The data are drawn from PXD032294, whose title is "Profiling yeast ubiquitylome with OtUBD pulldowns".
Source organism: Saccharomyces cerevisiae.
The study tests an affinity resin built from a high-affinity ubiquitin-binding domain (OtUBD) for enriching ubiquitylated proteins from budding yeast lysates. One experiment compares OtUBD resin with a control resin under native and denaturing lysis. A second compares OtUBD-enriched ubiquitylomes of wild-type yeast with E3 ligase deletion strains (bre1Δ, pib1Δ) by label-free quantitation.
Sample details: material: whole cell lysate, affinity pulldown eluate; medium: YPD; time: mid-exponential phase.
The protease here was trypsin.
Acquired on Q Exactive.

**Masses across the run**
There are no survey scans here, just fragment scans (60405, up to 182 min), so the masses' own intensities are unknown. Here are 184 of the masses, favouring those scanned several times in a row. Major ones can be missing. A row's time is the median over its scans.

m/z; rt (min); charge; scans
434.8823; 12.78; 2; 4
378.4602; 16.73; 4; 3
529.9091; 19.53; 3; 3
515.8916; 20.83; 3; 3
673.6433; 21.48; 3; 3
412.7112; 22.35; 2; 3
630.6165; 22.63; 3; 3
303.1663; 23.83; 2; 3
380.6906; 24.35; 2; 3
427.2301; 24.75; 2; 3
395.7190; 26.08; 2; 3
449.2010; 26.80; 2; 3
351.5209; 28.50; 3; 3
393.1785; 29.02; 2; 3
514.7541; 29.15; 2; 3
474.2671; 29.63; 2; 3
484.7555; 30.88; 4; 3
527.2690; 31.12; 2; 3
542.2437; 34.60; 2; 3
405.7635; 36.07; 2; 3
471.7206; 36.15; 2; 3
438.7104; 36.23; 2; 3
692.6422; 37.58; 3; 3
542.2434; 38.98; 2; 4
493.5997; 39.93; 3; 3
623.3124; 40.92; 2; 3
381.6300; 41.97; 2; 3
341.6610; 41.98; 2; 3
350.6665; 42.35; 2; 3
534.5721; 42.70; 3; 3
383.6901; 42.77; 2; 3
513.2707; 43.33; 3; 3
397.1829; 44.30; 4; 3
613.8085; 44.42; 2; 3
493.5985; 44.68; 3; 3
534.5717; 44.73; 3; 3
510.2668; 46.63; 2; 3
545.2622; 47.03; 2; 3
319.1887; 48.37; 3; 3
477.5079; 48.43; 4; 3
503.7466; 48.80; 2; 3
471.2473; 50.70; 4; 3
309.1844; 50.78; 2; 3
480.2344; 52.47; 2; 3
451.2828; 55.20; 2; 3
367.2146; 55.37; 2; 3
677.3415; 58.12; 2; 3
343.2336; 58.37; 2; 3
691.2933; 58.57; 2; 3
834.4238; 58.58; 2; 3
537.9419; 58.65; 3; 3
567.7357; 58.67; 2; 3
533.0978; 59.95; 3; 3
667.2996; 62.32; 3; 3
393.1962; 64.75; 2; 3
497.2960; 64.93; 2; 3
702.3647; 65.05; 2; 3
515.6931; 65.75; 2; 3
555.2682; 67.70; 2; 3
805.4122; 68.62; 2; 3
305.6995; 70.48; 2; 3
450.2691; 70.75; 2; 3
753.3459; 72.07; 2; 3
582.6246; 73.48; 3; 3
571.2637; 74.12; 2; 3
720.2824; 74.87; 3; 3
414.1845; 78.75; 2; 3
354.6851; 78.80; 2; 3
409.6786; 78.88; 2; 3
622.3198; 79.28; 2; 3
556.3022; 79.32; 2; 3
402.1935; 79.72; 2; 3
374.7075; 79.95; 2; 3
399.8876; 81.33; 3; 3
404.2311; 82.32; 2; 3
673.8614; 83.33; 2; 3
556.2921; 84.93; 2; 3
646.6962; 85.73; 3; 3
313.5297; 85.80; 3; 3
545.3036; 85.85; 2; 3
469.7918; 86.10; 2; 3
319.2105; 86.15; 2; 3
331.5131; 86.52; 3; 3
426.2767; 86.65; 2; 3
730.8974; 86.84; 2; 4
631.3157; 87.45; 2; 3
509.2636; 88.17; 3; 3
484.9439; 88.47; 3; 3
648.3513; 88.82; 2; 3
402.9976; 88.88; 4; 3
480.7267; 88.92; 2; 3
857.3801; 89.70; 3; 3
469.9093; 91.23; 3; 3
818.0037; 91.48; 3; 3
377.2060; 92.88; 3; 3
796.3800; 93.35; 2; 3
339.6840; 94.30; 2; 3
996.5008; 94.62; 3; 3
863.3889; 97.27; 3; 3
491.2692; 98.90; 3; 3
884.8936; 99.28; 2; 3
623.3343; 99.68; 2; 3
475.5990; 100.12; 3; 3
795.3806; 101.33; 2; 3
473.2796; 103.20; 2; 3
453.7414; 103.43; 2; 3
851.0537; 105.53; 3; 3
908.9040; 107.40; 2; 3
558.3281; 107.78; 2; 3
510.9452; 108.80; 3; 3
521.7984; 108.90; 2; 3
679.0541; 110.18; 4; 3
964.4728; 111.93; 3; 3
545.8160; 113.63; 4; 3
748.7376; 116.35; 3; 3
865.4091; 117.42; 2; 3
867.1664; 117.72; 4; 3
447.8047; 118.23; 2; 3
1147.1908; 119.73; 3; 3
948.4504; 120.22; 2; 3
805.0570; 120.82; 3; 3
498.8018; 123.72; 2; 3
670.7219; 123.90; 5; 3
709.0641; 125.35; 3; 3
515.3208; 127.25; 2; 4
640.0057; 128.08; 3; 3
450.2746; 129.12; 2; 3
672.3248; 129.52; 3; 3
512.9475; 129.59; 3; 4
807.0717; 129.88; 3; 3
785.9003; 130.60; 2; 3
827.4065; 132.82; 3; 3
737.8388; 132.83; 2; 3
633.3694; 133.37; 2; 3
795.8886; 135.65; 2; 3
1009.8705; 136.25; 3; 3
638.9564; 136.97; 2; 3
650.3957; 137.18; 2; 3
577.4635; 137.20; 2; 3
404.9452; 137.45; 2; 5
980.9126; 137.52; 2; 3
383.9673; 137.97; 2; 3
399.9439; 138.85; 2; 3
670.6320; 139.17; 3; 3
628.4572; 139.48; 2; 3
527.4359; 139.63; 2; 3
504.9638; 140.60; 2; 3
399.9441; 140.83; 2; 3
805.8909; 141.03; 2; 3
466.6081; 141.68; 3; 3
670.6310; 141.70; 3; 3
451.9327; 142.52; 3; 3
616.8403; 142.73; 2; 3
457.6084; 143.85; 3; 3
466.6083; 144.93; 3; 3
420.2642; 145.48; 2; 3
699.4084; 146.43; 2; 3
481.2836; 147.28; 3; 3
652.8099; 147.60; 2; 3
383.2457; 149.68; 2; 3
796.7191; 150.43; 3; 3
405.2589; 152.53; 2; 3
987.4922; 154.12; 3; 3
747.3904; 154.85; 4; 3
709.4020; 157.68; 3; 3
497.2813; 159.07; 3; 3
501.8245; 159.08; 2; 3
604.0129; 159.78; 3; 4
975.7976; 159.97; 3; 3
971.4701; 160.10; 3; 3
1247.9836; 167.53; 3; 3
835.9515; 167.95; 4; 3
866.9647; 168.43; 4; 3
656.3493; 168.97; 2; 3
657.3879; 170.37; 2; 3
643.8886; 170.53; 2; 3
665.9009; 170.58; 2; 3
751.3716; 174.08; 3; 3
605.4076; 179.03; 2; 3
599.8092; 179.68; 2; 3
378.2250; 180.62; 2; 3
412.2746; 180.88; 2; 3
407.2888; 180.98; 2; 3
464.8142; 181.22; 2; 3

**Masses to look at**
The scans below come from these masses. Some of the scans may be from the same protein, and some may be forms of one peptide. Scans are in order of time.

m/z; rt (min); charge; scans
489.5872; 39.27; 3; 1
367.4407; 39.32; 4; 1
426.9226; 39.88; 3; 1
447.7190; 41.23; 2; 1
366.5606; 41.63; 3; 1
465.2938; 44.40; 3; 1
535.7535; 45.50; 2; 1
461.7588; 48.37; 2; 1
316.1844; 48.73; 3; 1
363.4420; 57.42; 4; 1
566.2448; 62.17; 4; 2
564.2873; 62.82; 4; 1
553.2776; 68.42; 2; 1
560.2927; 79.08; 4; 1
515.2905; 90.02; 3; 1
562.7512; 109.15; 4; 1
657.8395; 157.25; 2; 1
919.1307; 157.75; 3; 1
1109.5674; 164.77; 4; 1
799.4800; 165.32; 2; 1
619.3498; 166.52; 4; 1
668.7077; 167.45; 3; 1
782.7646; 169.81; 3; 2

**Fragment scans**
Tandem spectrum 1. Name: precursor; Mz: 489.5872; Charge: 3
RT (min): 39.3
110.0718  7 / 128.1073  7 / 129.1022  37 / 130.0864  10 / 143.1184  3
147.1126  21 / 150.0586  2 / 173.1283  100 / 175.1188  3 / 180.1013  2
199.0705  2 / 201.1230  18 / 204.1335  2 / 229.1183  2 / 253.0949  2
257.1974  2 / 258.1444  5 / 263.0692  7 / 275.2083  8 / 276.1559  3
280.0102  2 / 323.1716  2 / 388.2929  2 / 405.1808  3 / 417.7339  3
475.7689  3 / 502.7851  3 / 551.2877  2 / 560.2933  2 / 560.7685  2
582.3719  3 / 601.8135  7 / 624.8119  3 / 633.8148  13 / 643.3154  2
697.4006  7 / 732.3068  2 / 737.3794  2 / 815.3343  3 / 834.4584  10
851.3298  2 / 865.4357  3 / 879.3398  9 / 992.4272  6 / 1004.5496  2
Top candidate: SIM[Oxidation]DGIHDGHIKK, probability 99%
From: Fatty acid synthase subunit beta (FAS1, P07149)
Identified fragments: {"147.1126": "y1", "275.2083": "y2", "388.2929": "y3", "582.3719": "y5", "697.4006": "y6", "834.4584": "y7", "417.7339": "y7(2+)", "1004.5496": "y9", "502.7851": "y9(2+)", "560.2933": "y10(2+)", "633.8148": "y11(2+)", "201.1230": "b2", "129.1022": "y1-H2O", "130.0864": "y1-NH3", "257.1974": "y2-H2O", "551.2877": "y10-H2O(2+)", "601.8135": "y11-CH4SO(2+)", "624.8119": "y11-H2O(2+)", "173.1283": "a2", "253.0949": "HD internal", "263.0692": "M[Oxidation]D internal", "110.0718": "imm(H)"}

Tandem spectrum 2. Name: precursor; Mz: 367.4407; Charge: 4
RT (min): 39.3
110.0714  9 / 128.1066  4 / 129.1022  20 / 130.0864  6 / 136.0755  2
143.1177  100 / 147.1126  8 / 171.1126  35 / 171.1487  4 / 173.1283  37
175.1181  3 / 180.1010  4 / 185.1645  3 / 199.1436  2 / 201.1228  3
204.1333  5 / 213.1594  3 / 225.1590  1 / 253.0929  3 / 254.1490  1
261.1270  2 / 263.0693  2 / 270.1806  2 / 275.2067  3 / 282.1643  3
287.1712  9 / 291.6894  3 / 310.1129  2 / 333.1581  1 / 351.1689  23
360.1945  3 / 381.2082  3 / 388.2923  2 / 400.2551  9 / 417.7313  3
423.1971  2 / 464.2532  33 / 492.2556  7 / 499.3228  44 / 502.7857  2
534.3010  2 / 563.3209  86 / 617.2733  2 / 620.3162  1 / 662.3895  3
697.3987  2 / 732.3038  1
The same neutral mass as scan 1, at another charge and at about the same time. Shared peaks include that scan's b2, y1, y2, y3, y6, y7(2+) and y9(2+).
Top candidate: SIM[Oxidation]DGIHDGHIKK, probability 99%
From: Fatty acid synthase subunit beta (FAS1, P07149)
Identified fragments: {"147.1126": "y1", "275.2067": "y2", "388.2923": "y3", "291.6894": "y5(2+)", "697.3987": "y6", "417.7313": "y7(2+)", "502.7857": "y9(2+)", "201.1228": "b2", "129.1022": "y1-H2O", "130.0864": "y1-NH3", "173.1283": "a2", "110.0714": "imm(H)"}
Probable co-eluting peptide: AVVLM[Oxidation]GK, charge 2, m/z 367.22; its peaks: b2 171.1126, y2 204.1333, b3 270.1806, y3 351.1689, y4 464.2532, y5 563.3209, y6 662.3895

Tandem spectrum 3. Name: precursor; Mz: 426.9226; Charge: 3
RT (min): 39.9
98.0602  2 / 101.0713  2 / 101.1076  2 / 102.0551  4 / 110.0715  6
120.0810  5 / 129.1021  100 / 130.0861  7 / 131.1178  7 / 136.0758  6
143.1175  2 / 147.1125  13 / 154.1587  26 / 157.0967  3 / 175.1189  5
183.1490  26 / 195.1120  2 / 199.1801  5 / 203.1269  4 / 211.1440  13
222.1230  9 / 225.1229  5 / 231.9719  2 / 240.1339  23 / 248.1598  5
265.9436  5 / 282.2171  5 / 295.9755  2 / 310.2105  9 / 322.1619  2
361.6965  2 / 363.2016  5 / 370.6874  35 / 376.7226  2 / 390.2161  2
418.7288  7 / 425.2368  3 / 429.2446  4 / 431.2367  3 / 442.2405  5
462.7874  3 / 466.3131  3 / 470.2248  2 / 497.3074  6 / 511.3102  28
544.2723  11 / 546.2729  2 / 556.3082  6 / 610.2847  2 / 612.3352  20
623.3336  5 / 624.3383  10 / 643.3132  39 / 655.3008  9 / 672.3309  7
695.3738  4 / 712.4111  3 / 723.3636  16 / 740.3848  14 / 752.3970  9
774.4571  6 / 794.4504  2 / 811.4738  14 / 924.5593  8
Top candidate: EKPLVRPPNTK, probability 99%
From: Long-chain-fatty-acid--CoA ligase 1 (FAA1, P30624)
Identified fragments: {"147.1125": "y1", "248.1598": "y2", "556.3082": "y5", "712.4111": "y6", "811.4738": "y7", "924.5593": "y8", "462.7874": "y8(2+)", "511.3102": "y9(2+)", "129.1021": "y1-H2O", "130.0861": "y1-NH3", "794.4504": "y7-NH3", "240.1339": "b2-H2O", "102.0551": "a1", "101.1076": "imm(K)"}

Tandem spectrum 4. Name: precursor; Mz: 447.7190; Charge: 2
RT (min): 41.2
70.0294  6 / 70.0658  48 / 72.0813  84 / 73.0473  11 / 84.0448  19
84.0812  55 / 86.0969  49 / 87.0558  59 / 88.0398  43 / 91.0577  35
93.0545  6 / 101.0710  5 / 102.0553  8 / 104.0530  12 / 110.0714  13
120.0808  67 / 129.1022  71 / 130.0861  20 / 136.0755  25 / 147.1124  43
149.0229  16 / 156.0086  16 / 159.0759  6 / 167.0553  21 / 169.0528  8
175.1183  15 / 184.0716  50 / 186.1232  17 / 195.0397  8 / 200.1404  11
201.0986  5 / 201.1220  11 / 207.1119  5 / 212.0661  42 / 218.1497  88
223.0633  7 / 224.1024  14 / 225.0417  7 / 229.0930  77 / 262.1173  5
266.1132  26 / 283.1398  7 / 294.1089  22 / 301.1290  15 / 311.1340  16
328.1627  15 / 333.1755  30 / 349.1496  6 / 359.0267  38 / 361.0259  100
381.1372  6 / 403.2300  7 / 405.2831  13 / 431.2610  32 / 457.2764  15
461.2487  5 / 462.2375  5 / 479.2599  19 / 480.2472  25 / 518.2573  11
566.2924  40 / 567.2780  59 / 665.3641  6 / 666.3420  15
Top candidate: NNVSFN[Deamidated]AK, probability 99%
From: Fatty acid synthase subunit beta (FAS1, P07149)
Identified fragments: {"147.1124": "y1", "218.1497": "y2", "333.1755": "y3", "480.2472": "y4", "567.2780": "y5", "666.3420": "y6", "229.0930": "b2", "328.1627": "b3", "129.1022": "y1-H2O", "130.0861": "y1-NH3", "200.1404": "y2-H2O", "201.1220": "y2-NH3", "462.2375": "y4-H2O", "212.0661": "b2-NH3", "311.1340": "b3-NH3", "87.0558": "a1", "201.0986": "a2", "72.0813": "imm(V)", "84.0812": "imm(K-NH3)", "120.0808": "imm(F)"}

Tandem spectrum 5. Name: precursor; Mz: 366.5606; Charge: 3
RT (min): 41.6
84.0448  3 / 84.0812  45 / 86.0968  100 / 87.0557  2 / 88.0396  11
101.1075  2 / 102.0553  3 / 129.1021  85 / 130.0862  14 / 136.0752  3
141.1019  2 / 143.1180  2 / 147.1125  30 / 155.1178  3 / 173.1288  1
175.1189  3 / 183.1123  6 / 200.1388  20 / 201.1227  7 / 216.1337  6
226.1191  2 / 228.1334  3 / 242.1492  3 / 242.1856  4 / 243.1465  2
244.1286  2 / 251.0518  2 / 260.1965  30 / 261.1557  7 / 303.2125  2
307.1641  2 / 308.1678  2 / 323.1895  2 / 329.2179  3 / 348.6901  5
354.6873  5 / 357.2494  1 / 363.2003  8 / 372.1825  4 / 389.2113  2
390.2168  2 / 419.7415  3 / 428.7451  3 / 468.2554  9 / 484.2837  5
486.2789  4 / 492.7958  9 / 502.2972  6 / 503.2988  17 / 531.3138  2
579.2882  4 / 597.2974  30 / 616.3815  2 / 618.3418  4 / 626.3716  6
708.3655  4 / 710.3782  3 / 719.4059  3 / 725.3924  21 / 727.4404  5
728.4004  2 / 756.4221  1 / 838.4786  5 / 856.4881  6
Top candidate: IKEVRPDIK, probability 99%
From: Long-chain-fatty-acid--CoA ligase 1 (FAA1, P30624) (or a close relative)
Identified fragments: {"147.1125": "y1", "260.1965": "y2", "727.4404": "y6", "856.4881": "y7", "428.7451": "y7(2+)", "492.7958": "y8(2+)", "242.1856": "b2", "838.4786": "b7", "419.7415": "b7(2+)", "129.1021": "y1-H2O", "130.0862": "y1-NH3", "484.2837": "y8-NH3(2+)", "468.2554": "VRPD internal", "84.0448": "imm(E-H2O)", "84.0812": "imm(K-NH3)", "86.0968": "imm(L/I)", "88.0396": "imm(D)", "101.1075": "imm(K)", "102.0553": "imm(E)"}

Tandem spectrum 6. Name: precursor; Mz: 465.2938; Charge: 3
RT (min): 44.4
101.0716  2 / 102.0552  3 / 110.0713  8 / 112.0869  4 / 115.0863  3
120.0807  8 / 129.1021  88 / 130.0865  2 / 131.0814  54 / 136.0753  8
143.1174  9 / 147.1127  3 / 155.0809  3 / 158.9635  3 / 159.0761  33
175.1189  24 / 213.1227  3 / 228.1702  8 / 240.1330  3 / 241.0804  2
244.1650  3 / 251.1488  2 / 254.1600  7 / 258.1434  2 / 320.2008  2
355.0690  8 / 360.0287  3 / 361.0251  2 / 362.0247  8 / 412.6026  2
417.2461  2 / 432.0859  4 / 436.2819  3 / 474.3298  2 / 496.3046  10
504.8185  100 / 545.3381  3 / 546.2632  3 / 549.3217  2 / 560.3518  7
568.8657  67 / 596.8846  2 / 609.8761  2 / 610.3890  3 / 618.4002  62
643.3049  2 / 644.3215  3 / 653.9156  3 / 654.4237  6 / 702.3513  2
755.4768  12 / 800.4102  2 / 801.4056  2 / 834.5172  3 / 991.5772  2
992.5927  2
Top candidate: SAVKPRPLKLER, probability 99%
From: Fatty acid synthase subunit beta (FAS1, P07149)
Identified fragments: {"175.1189": "y1", "417.2461": "y3", "545.3381": "y4", "755.4768": "y6", "504.8185": "y8(2+)", "568.8657": "y9(2+)", "618.4002": "y10(2+)", "412.6026": "y10(3+)", "653.9156": "y11(2+)", "436.2819": "y11(3+)", "159.0761": "b2", "258.1434": "b3", "320.2008": "b6(2+)", "496.3046": "y8-NH3(2+)", "560.3518": "y9-NH3(2+)", "240.1330": "b3-H2O", "131.0814": "a2", "228.1702": "VK internal", "254.1600": "PR internal", "102.0552": "imm(E)", "112.0869": "imm(R-NH3)"}

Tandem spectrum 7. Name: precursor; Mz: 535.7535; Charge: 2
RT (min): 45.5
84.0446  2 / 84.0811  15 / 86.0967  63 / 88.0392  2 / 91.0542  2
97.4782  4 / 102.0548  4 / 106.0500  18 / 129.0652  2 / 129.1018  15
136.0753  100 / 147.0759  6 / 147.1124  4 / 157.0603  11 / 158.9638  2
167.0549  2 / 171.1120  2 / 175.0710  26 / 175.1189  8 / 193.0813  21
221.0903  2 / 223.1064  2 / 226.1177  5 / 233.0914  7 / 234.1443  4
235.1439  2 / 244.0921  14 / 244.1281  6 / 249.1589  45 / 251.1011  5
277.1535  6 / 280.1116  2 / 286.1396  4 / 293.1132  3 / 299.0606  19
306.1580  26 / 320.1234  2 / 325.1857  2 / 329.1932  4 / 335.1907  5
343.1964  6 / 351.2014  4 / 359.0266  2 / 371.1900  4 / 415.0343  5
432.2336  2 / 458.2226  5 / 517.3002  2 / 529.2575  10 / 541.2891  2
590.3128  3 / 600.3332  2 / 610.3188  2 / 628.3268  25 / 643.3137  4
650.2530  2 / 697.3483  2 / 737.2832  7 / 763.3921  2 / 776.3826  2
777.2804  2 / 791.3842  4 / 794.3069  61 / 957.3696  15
Top candidate: DKVDAVYSSS, probability 99%
From: Long-chain-fatty-acid--CoA ligase 1 (FAA1, P30624)
Identified fragments: {"106.0500": "y1", "193.0813": "y2", "280.1116": "y3", "244.1281": "b2", "343.1964": "b3", "458.2226": "b4", "529.2575": "b5", "628.3268": "b6", "791.3842": "b7", "175.0710": "y2-H2O", "226.1177": "b2-H2O", "325.1857": "b3-H2O", "610.3188": "b6-H2O", "88.0392": "a1", "600.3332": "a6", "763.3921": "a7", "171.1120": "AV internal", "223.1064": "YS-CO internal", "233.0914": "YS-H2O internal", "251.1011": "YS internal", "286.1396": "VDA internal", "84.0811": "imm(K-NH3)", "136.0753": "imm(Y)"}

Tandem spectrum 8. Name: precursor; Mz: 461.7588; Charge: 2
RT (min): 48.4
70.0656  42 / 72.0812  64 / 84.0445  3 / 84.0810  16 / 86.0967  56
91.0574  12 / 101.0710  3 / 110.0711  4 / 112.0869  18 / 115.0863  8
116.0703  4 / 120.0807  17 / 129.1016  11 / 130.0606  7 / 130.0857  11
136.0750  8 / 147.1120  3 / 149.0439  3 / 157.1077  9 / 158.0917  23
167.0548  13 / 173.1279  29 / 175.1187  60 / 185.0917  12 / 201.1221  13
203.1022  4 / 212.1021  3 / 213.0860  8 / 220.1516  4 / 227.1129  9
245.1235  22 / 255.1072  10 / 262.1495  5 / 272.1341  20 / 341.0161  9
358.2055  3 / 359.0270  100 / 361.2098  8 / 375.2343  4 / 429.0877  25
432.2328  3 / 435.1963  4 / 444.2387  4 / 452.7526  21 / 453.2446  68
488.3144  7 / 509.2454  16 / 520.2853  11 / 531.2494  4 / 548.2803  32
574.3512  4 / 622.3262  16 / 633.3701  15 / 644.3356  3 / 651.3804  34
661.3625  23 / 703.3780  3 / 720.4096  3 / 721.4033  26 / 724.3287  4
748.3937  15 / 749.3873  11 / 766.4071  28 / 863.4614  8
Top candidate: RDYIISR, probability 99%
From: Fatty acid synthase subunit beta (FAS1, P07149)
Identified fragments: {"175.1187": "y1", "262.1495": "y2", "375.2343": "y3", "488.3144": "y4", "651.3804": "y5", "766.4071": "y6", "272.1341": "b2", "435.1963": "b3", "548.2803": "b4", "661.3625": "b5", "748.3937": "b6", "157.1077": "y1-H2O", "158.0917": "y1-NH3", "245.1235": "y2-NH3", "358.2055": "y3-NH3", "633.3701": "y5-H2O", "749.3873": "y6-NH3", "255.1072": "b2-NH3", "531.2494": "b4-NH3", "644.3356": "b5-NH3", "520.2853": "a4", "452.7526": "p-H2O(2+)", "453.2446": "p-NH3(2+)", "173.1279": "IS-CO internal", "201.1221": "IS internal", "86.0967": "imm(L/I)", "112.0869": "imm(R-NH3)", "136.0750": "imm(Y)"}

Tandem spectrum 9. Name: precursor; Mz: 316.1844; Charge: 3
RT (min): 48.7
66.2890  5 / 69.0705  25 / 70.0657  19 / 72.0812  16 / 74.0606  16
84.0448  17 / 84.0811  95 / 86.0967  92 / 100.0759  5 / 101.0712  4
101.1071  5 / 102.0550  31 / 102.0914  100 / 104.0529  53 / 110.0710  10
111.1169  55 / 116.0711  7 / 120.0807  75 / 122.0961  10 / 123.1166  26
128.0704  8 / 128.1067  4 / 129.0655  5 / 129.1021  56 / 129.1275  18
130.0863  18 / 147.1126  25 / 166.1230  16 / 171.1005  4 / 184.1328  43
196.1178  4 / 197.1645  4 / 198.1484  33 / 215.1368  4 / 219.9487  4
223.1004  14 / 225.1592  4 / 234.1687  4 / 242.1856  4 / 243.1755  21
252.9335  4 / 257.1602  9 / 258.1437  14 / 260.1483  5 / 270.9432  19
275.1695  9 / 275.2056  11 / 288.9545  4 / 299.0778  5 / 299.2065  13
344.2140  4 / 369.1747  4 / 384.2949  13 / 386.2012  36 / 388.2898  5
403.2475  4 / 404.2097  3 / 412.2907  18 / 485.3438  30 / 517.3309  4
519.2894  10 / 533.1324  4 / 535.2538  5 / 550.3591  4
Top candidate: KLGIMEQK, probability 99%
From: Long-chain-fatty-acid--CoA ligase 1 (FAA1, P30624)
Identified fragments: {"147.1126": "y1", "74.0606": "y1(2+)", "275.1695": "y2", "404.2097": "y3", "535.2538": "y4", "242.1856": "b2", "299.2065": "b3", "412.2907": "b4", "129.1021": "y1-H2O", "130.0863": "y1-NH3", "257.1602": "y2-H2O", "258.1437": "y2-NH3", "386.2012": "y3-H2O", "225.1592": "b2-NH3", "101.1071": "a1", "384.2949": "a4", "84.0448": "imm(E-H2O)", "84.0811": "imm(K-NH3)", "86.0967": "imm(L/I)", "101.0712": "imm(Q)", "102.0550": "imm(E)", "104.0529": "imm(M)"}

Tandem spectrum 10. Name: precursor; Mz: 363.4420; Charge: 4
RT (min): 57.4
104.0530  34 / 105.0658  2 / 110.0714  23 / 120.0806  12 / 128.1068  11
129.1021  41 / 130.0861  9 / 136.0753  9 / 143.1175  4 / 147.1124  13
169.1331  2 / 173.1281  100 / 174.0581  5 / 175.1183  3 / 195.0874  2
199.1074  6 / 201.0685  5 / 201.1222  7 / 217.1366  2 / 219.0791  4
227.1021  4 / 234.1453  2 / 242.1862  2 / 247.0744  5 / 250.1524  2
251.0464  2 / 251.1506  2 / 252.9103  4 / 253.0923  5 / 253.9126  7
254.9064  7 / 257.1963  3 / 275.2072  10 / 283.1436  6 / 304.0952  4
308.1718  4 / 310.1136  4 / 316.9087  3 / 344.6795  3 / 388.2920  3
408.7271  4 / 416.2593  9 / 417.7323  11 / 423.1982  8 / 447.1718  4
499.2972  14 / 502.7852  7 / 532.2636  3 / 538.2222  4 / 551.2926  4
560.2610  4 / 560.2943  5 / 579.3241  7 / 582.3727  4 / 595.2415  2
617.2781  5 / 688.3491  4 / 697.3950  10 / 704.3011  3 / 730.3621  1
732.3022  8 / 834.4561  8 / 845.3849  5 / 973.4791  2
Against scan 2, this peptide measures about 15.99 Da lighter. The peaks in common include scan 2's b2, y1, y2, y3, y6, y7(2+) and y9(2+).
Top candidate: SIMDGIHDGHIKK, probability 99%
From: Fatty acid synthase subunit beta (FAS1, P07149)
Identified fragments: {"147.1124": "y1", "275.2072": "y2", "388.2920": "y3", "582.3727": "y5", "697.3950": "y6", "834.4561": "y7", "417.7323": "y7(2+)", "502.7852": "y9(2+)", "560.2943": "y10(2+)", "201.1222": "b2", "129.1021": "y1-H2O", "130.0861": "y1-NH3", "257.1963": "y2-H2O", "408.7271": "y7-H2O(2+)", "551.2926": "y10-H2O(2+)", "173.1281": "a2", "195.0874": "GH internal", "219.0791": "MD-CO internal", "242.1862": "IK internal", "247.0744": "MD internal", "251.1506": "IH internal", "253.0923": "HD internal", "304.0952": "MDG internal", "308.1718": "GIH internal", "310.1136": "HDG internal", "423.1982": "DGIH internal", "447.1718": "HDGH internal", "104.0530": "imm(M)", "110.0714": "imm(H)"}

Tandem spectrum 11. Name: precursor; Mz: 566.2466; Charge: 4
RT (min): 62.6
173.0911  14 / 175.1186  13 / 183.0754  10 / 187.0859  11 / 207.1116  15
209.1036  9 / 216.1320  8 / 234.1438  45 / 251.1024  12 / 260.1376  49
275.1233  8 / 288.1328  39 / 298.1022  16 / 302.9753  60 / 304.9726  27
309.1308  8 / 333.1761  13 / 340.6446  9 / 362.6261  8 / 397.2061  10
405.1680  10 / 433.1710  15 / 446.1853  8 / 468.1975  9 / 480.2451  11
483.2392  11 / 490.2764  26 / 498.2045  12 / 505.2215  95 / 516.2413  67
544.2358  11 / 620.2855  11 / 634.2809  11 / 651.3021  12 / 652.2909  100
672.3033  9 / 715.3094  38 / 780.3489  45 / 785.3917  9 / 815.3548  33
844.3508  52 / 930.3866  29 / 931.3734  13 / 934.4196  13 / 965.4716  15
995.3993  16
Top candidate: GGGHHSFEDAHTPM[Oxidation]LQM[Oxidation]YSK, probability 90%
From: Fatty acid synthase subunit beta (FAS1, P07149)
Identified fragments: {"234.1438": "y2", "397.2061": "y3", "544.2358": "y4", "672.3033": "y5", "785.3917": "y6", "309.1308": "b4", "446.1853": "b5", "340.6446": "b7(2+)", "405.1680": "b8(2+)", "995.3993": "b10", "498.2045": "b10(2+)", "216.1320": "y2-H2O", "480.2451": "y4-CH4SO", "965.4716": "y8-CH4SO"}

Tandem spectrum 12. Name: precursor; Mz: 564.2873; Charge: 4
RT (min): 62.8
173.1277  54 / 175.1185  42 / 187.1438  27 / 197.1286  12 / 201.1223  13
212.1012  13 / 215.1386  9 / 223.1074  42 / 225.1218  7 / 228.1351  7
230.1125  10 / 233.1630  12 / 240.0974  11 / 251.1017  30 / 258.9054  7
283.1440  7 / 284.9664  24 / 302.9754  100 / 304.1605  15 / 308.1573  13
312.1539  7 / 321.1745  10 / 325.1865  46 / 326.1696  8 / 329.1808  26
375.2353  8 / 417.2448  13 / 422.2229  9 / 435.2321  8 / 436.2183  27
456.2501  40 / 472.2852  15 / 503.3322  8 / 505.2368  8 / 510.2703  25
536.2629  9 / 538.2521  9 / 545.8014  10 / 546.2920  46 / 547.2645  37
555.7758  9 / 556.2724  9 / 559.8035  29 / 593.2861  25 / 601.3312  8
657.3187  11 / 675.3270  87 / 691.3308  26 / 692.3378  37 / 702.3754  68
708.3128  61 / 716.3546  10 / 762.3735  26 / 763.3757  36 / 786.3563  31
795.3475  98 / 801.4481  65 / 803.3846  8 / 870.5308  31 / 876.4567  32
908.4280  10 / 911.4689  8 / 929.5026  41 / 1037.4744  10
Top candidate: KVFKPSQGM[Oxidation]VVEISN[Deamidated]GNTSSK, probability 98%
From: Fatty acid synthase subunit beta (FAS1, P07149)
Identified fragments: {"321.1745": "y3", "422.2229": "y4", "536.2629": "y5", "593.2861": "y6", "708.3128": "y7", "795.3475": "y8", "908.4280": "y9", "1037.4744": "y10", "375.2353": "b3", "503.3322": "b4", "510.2703": "b9(2+)", "559.8035": "b10(2+)"}

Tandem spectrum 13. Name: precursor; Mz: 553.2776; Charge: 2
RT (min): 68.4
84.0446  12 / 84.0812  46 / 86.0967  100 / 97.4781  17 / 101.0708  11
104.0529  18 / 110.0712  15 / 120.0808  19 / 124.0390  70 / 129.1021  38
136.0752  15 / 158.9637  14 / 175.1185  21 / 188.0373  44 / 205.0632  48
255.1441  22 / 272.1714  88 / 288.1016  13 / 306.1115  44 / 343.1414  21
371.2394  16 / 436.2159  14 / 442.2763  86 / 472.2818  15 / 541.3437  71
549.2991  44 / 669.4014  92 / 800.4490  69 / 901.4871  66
Top candidate: GM[Oxidation]TMQVAVPR, probability 99%
From: Fatty acid synthase subunit beta (FAS1, P07149)
Identified fragments: {"175.1185": "y1", "272.1714": "y2", "371.2394": "y3", "442.2763": "y4", "541.3437": "y5", "669.4014": "y6", "800.4490": "y7", "901.4871": "y8", "205.0632": "b2", "306.1115": "b3", "255.1441": "y2-NH3", "288.1016": "b3-H2O", "84.0446": "imm(Q-NH3)", "101.0708": "imm(Q)", "104.0529": "imm(M)"}

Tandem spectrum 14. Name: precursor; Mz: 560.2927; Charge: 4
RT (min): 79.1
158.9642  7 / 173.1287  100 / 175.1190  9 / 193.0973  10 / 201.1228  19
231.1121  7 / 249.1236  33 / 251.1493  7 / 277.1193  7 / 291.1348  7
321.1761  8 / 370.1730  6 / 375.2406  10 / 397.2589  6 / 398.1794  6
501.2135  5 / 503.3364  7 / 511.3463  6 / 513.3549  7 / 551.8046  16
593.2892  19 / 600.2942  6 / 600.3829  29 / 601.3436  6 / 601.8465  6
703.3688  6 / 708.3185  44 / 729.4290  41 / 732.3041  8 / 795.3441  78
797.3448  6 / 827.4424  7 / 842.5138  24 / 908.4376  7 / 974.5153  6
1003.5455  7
Relative to scan 12, the neutral mass is about 15.98 Da lighter. The peaks in common include scan 12's b3, b4, y3, y6, y7, y8 and y9. Moved by the same mass, divided by the ion's charge: that scan's b10(2+) to 551.8046.
Top candidate: KVFKPSQGMVVEISN[Deamidated]GNTSSK, probability 98%
From: Fatty acid synthase subunit beta (FAS1, P07149)
Identified fragments: {"321.1761": "y3", "593.2892": "y6", "708.3185": "y7", "795.3441": "y8", "398.1794": "y8(2+)", "908.4376": "y9", "375.2406": "b3", "503.3364": "b4", "600.3829": "b5", "1003.5455": "b9", "551.8046": "b10(2+)", "601.3436": "b11(2+)", "173.1287": "IS-CO internal", "201.1228": "IS internal", "370.1730": "PSQG internal", "501.2135": "PSQGM internal", "601.8465": "b11(2+) iso1"}

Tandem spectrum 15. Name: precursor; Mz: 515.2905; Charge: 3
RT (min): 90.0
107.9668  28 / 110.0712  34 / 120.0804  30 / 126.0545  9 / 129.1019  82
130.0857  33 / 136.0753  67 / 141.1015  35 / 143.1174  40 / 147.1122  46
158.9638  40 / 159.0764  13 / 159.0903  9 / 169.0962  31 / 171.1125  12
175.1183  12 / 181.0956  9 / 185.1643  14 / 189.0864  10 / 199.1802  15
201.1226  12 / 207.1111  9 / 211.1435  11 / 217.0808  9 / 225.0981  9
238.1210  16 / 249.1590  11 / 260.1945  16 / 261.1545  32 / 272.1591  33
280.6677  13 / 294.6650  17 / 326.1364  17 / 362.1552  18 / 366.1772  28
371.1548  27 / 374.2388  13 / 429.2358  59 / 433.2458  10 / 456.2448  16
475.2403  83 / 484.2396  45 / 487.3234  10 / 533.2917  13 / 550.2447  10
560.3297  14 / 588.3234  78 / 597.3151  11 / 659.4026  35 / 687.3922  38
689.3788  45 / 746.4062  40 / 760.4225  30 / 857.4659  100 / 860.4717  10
Top candidate: HSHLLVPASDLINK, probability 99%
From: Fatty acid synthase subunit beta (FAS1, P07149)
Identified fragments: {"147.1122": "y1", "261.1545": "y2", "374.2388": "y3", "487.3234": "y4", "689.3788": "y6", "760.4225": "y7", "857.4659": "y8", "429.2358": "y8(2+)", "225.0981": "b2", "362.1552": "b3", "475.2403": "b4", "238.1210": "b4(2+)", "588.3234": "b5", "294.6650": "b5(2+)", "687.3922": "b6", "129.1019": "y1-H2O", "130.0857": "y1-NH3", "560.3297": "a5", "141.1015": "PA-CO internal", "159.0764": "AS internal", "169.0962": "PA internal", "371.1548": "PASD internal", "456.2448": "DLIN internal", "484.2396": "PASDL internal", "110.0712": "imm(H)"}

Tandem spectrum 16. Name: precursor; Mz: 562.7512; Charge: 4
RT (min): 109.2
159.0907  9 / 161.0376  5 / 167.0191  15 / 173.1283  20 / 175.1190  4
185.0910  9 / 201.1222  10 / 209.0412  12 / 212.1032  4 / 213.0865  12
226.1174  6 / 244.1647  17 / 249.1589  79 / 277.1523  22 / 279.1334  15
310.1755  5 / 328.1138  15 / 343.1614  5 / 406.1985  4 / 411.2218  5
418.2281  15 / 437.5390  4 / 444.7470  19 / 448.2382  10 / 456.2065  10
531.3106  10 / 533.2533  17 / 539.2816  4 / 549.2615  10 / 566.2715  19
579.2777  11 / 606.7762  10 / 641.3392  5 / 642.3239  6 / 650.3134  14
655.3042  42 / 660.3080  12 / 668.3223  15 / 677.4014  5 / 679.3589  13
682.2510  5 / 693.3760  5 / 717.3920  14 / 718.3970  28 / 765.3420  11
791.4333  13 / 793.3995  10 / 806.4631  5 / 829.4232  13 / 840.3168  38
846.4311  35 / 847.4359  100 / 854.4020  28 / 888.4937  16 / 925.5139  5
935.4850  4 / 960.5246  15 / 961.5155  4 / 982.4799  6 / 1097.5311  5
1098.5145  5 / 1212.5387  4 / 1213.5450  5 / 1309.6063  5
Top candidate: KC[Methylthio]IAAC[Methylthio]TGVPDDKWEQTYK, probability 99%
From: Fatty acid synthase subunit beta (FAS1, P07149)
Identified fragments: {"310.1755": "y2", "411.2218": "y3", "539.2816": "y4", "668.3223": "y5", "854.4020": "y6", "982.4799": "y7", "1097.5311": "y8", "549.2615": "y8(2+)", "1212.5387": "y9", "606.7762": "y9(2+)", "1309.6063": "y10", "655.3042": "y10(2+)", "533.2533": "b5", "682.2510": "b6", "840.3168": "b8", "650.3134": "y5-H2O", "328.1138": "PDD internal", "456.2065": "PDDK internal", "159.0907": "imm(W)", "1213.5450": "y9 iso1"}

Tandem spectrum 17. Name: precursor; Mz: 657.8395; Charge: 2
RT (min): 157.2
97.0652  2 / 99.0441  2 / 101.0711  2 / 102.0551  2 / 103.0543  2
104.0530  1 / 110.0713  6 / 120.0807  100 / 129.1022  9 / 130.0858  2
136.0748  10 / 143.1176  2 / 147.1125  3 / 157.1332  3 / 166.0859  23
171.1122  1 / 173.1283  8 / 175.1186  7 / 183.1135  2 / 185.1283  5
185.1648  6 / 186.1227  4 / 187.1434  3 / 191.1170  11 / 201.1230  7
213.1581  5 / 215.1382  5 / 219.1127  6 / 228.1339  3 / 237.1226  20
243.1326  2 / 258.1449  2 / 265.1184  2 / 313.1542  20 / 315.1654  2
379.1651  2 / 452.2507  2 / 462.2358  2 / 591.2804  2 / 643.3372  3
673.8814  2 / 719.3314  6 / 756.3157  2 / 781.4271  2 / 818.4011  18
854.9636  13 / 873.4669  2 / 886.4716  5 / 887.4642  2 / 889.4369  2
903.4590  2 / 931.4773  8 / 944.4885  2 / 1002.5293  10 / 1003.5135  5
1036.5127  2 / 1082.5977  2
Top candidate: GKEFEGAVIAFF, probability 99%
From: Protein transport protein SEC61 (SEC61, P32915)
Identified fragments: {"166.0859": "y1", "313.1542": "y2", "186.1227": "b2", "315.1654": "b3", "462.2358": "b4", "591.2804": "b5", "719.3314": "b7", "818.4011": "b8", "931.4773": "b9", "1002.5293": "b10", "143.1176": "AV-CO internal", "157.1332": "IA-CO internal", "171.1122": "AV internal", "185.1283": "IA internal", "185.1648": "VI-CO internal", "191.1170": "AF-CO internal", "213.1581": "VI internal", "219.1127": "AF internal", "228.1339": "GAV internal", "258.1449": "KE internal", "102.0551": "imm(E)", "120.0807": "imm(F)"}

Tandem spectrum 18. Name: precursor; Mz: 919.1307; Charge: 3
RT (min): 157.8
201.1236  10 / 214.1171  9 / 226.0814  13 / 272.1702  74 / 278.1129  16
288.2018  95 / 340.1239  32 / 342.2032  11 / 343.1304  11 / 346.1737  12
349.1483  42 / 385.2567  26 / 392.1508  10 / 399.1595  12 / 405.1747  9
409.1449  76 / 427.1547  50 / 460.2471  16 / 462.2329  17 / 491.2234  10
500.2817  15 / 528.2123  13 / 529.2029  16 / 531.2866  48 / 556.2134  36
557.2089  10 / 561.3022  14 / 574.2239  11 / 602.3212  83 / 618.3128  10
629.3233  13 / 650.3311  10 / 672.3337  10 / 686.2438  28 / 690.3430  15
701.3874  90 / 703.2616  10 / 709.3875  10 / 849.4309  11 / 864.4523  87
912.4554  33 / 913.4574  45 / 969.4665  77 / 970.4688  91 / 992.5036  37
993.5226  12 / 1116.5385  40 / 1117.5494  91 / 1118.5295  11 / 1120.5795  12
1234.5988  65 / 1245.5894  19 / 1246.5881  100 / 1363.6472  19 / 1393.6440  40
Top candidate: TGW[Trp->Kynurenin]LVEIVNYNVENQQYVAAGDLR, probability 85%
From: Fatty acid synthase subunit beta (FAS1, P07149)
Identified fragments: {"288.2018": "y2", "460.2471": "y4", "531.2866": "y5", "602.3212": "y6", "701.3874": "y7", "864.4523": "y8", "992.5036": "y9", "1120.5795": "y10", "1234.5988": "y11", "1363.6472": "y12", "349.1483": "b3", "462.2329": "b4", "561.3022": "b5", "690.3430": "b6", "672.3337": "b6-H2O", "913.4574": "p-NH3(3+)", "342.2032": "LVE internal", "392.1508": "NYN internal", "491.2234": "VNYN internal"}

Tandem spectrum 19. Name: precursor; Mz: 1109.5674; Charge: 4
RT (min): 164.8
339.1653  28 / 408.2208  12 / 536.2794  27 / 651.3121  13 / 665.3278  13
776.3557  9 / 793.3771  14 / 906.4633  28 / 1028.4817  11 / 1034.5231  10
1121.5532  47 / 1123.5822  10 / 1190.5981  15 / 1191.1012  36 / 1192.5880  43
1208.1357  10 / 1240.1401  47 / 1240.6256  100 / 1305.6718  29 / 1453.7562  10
Top candidate: none found

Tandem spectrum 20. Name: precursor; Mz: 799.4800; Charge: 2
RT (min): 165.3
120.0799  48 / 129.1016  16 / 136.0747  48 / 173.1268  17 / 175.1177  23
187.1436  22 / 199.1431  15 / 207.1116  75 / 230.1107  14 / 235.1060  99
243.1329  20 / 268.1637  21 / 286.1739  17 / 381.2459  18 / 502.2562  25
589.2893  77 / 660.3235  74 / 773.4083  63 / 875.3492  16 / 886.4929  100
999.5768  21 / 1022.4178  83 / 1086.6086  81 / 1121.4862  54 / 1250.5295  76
Top candidate: VVSLLSILIASPTER, probability 99%
From: AP-2 complex subunit alpha (APL3, P38065)
Identified fragments: {"175.1177": "y1", "502.2562": "y4", "589.2893": "y5", "660.3235": "y6", "773.4083": "y7", "886.4929": "y8", "999.5768": "y9", "1086.6086": "y10", "199.1431": "b2", "286.1739": "b3", "268.1637": "b3-H2O", "381.2459": "b4-H2O"}

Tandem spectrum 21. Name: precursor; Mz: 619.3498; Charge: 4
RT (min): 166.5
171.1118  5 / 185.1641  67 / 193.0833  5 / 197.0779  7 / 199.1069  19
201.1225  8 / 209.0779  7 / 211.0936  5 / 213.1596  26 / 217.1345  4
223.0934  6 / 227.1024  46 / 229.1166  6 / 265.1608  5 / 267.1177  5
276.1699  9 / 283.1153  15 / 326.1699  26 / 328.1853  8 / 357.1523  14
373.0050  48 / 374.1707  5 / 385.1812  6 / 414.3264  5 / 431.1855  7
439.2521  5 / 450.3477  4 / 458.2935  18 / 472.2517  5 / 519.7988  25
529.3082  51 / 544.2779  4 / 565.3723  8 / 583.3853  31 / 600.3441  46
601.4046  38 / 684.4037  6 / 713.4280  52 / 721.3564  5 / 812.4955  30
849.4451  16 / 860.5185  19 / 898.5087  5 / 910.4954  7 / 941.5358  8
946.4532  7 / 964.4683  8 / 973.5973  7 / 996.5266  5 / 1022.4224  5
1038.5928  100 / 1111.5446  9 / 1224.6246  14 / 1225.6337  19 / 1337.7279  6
Top candidate: VLDLFKPFESFLPEVIAPERK, probability 90%
From: Protein transport protein SEC61 (SEC61, P32915)
Identified fragments: {"529.3082": "y4", "265.1608": "y4(2+)", "600.3441": "y5", "713.4280": "y6", "812.4955": "y7", "941.5358": "y8", "1038.5928": "y9", "519.7988": "y9(2+)", "213.1596": "b2", "328.1853": "b3", "185.1641": "a2", "199.1069": "PE-CO internal", "201.1225": "LD-CO internal", "227.1024": "PE internal", "229.1166": "LD internal", "276.1699": "FK internal", "326.1699": "PEV internal", "374.1707": "PFE internal", "439.2521": "LPEV internal", "721.3564": "PFESFL internal"}

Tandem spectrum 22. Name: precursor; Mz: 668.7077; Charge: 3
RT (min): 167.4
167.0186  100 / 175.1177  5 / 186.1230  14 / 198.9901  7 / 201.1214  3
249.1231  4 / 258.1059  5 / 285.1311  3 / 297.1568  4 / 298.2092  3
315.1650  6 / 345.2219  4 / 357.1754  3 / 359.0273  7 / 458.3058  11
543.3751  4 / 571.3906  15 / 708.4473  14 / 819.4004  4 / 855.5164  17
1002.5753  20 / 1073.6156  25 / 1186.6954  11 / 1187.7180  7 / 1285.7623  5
Compared with scan 17, the neutral mass is about 689.44 Da heavier. Shared peaks include that scan's b2 and b3. Shifted by that mass: that scan's y1 to 855.5164 (y7 here), y2 to 1002.5753 (y8 here).
Top candidate: GKEFEGAVIAFFHLLAVR, probability 99%
From: Protein transport protein SEC61 (SEC61, P32915)
Identified fragments: {"175.1177": "y1", "345.2219": "y3", "458.3058": "y4", "571.3906": "y5", "708.4473": "y6", "855.5164": "y7", "1002.5753": "y8", "1073.6156": "y9", "1186.6954": "y10", "1285.7623": "y11", "186.1230": "b2", "315.1650": "b3", "297.1568": "b3-H2O", "258.1059": "EGA internal", "285.1311": "FH internal", "298.2092": "LLA internal", "357.1754": "EGAV internal"}

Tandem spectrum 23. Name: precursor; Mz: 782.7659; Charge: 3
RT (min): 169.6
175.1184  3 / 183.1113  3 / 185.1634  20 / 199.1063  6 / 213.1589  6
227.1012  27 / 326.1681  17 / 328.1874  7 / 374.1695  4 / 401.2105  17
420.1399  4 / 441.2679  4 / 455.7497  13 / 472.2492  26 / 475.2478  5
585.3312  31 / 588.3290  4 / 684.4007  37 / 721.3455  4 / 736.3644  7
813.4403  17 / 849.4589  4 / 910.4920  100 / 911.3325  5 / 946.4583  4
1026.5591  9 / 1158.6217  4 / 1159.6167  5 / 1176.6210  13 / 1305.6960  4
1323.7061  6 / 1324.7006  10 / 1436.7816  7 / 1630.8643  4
Compared with scan 21, this peptide measures about 128.09 Da lighter. Shared peaks include that scan's b2 and b3. Shifted by that mass: that scan's y4 to 401.2105 (y3 here), y5 to 472.2492 (y4 here), y6 to 585.3312 (y5 here), y7 to 684.4007 (y6 here), y8 to 813.4403 (y7 here).
Top candidate: VLDLFKPFESFLPEVIAPER, probability 99%
From: Protein transport protein SEC61 (SEC61, P32915)
Identified fragments: {"175.1184": "y1", "401.2105": "y3", "472.2492": "y4", "585.3312": "y5", "684.4007": "y6", "813.4403": "y7", "910.4920": "y8", "455.7497": "y8(2+)", "213.1589": "b2", "328.1874": "b3", "441.2679": "b4", "588.3290": "b5", "1176.6210": "b10", "1323.7061": "b11", "1436.7816": "b12", "1158.6217": "b10-H2O", "1305.6960": "b11-H2O", "185.1634": "a2", "199.1063": "PE-CO internal", "227.1012": "PE internal", "326.1681": "PEV internal", "374.1695": "PFE internal", "1159.6167": "b10-H2O iso1"}

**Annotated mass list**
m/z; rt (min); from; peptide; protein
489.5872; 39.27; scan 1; SIM[Oxidation]DGIHDGHIKK; FAS1
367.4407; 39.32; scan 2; SIM[Oxidation]DGIHDGHIKK; FAS1
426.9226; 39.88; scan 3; EKPLVRPPNTK; FAA1
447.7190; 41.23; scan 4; NNVSFN[Deamidated]AK; FAS1
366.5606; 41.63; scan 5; IKEVRPDIK; FAA1 (or a close relative)
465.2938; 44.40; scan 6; SAVKPRPLKLER; FAS1
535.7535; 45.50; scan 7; DKVDAVYSSS; FAA1
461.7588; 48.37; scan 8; RDYIISR; FAS1
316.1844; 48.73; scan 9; KLGIMEQK; FAA1
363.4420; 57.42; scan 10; SIMDGIHDGHIKK; FAS1
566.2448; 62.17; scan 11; GGGHHSFEDAHTPM[Oxidation]LQM[Oxidation]YSK; FAS1
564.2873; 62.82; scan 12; KVFKPSQGM[Oxidation]VVEISN[Deamidated]GNTSSK; FAS1
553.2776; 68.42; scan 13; GM[Oxidation]TMQVAVPR; FAS1
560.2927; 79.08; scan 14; KVFKPSQGMVVEISN[Deamidated]GNTSSK; FAS1
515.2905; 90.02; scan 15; HSHLLVPASDLINK; FAS1
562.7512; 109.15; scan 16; KC[Methylthio]IAAC[Methylthio]TGVPDDKWEQTYK; FAS1
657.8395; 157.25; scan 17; GKEFEGAVIAFF; SEC61
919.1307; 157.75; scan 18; TGW[Trp->Kynurenin]LVEIVNYNVENQQYVAAGDLR; FAS1
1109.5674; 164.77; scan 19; unlabelled; -
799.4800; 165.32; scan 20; VVSLLSILIASPTER; APL3
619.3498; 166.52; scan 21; VLDLFKPFESFLPEVIAPERK; SEC61
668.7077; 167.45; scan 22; GKEFEGAVIAFFHLLAVR; SEC61
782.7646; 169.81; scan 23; VLDLFKPFESFLPEVIAPER; SEC61

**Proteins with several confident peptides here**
- Scans 1, 2, 4, 6, 8, 10, 11, 12, 13, 14, 15, 16 and 18: 10 peptides of Fatty acid synthase subunit beta (FAS1, P07149). These scans cover residues 428-441, 446-453, 737-756, 819-837, 888-894, 1072-1084, 1172-1192, 1835-1844, 1882-1905 and 1951-1962 of its 2051 residues.
- Scans 3, 5, 7 and 9: 4 peptides of Long-chain-fatty-acid--CoA ligase 1 (FAA1, P30624). These scans cover residues 28-38, 228-236, 612-619 and 691-700 of its 700 residues. 1 of the peptides could also come from a close relative.
- Scans 17, 21, 22 and 23: 4 peptides of Protein transport protein SEC61 (SEC61, P32915). These scans cover residues 6-26 and 208-225 of its 480 residues.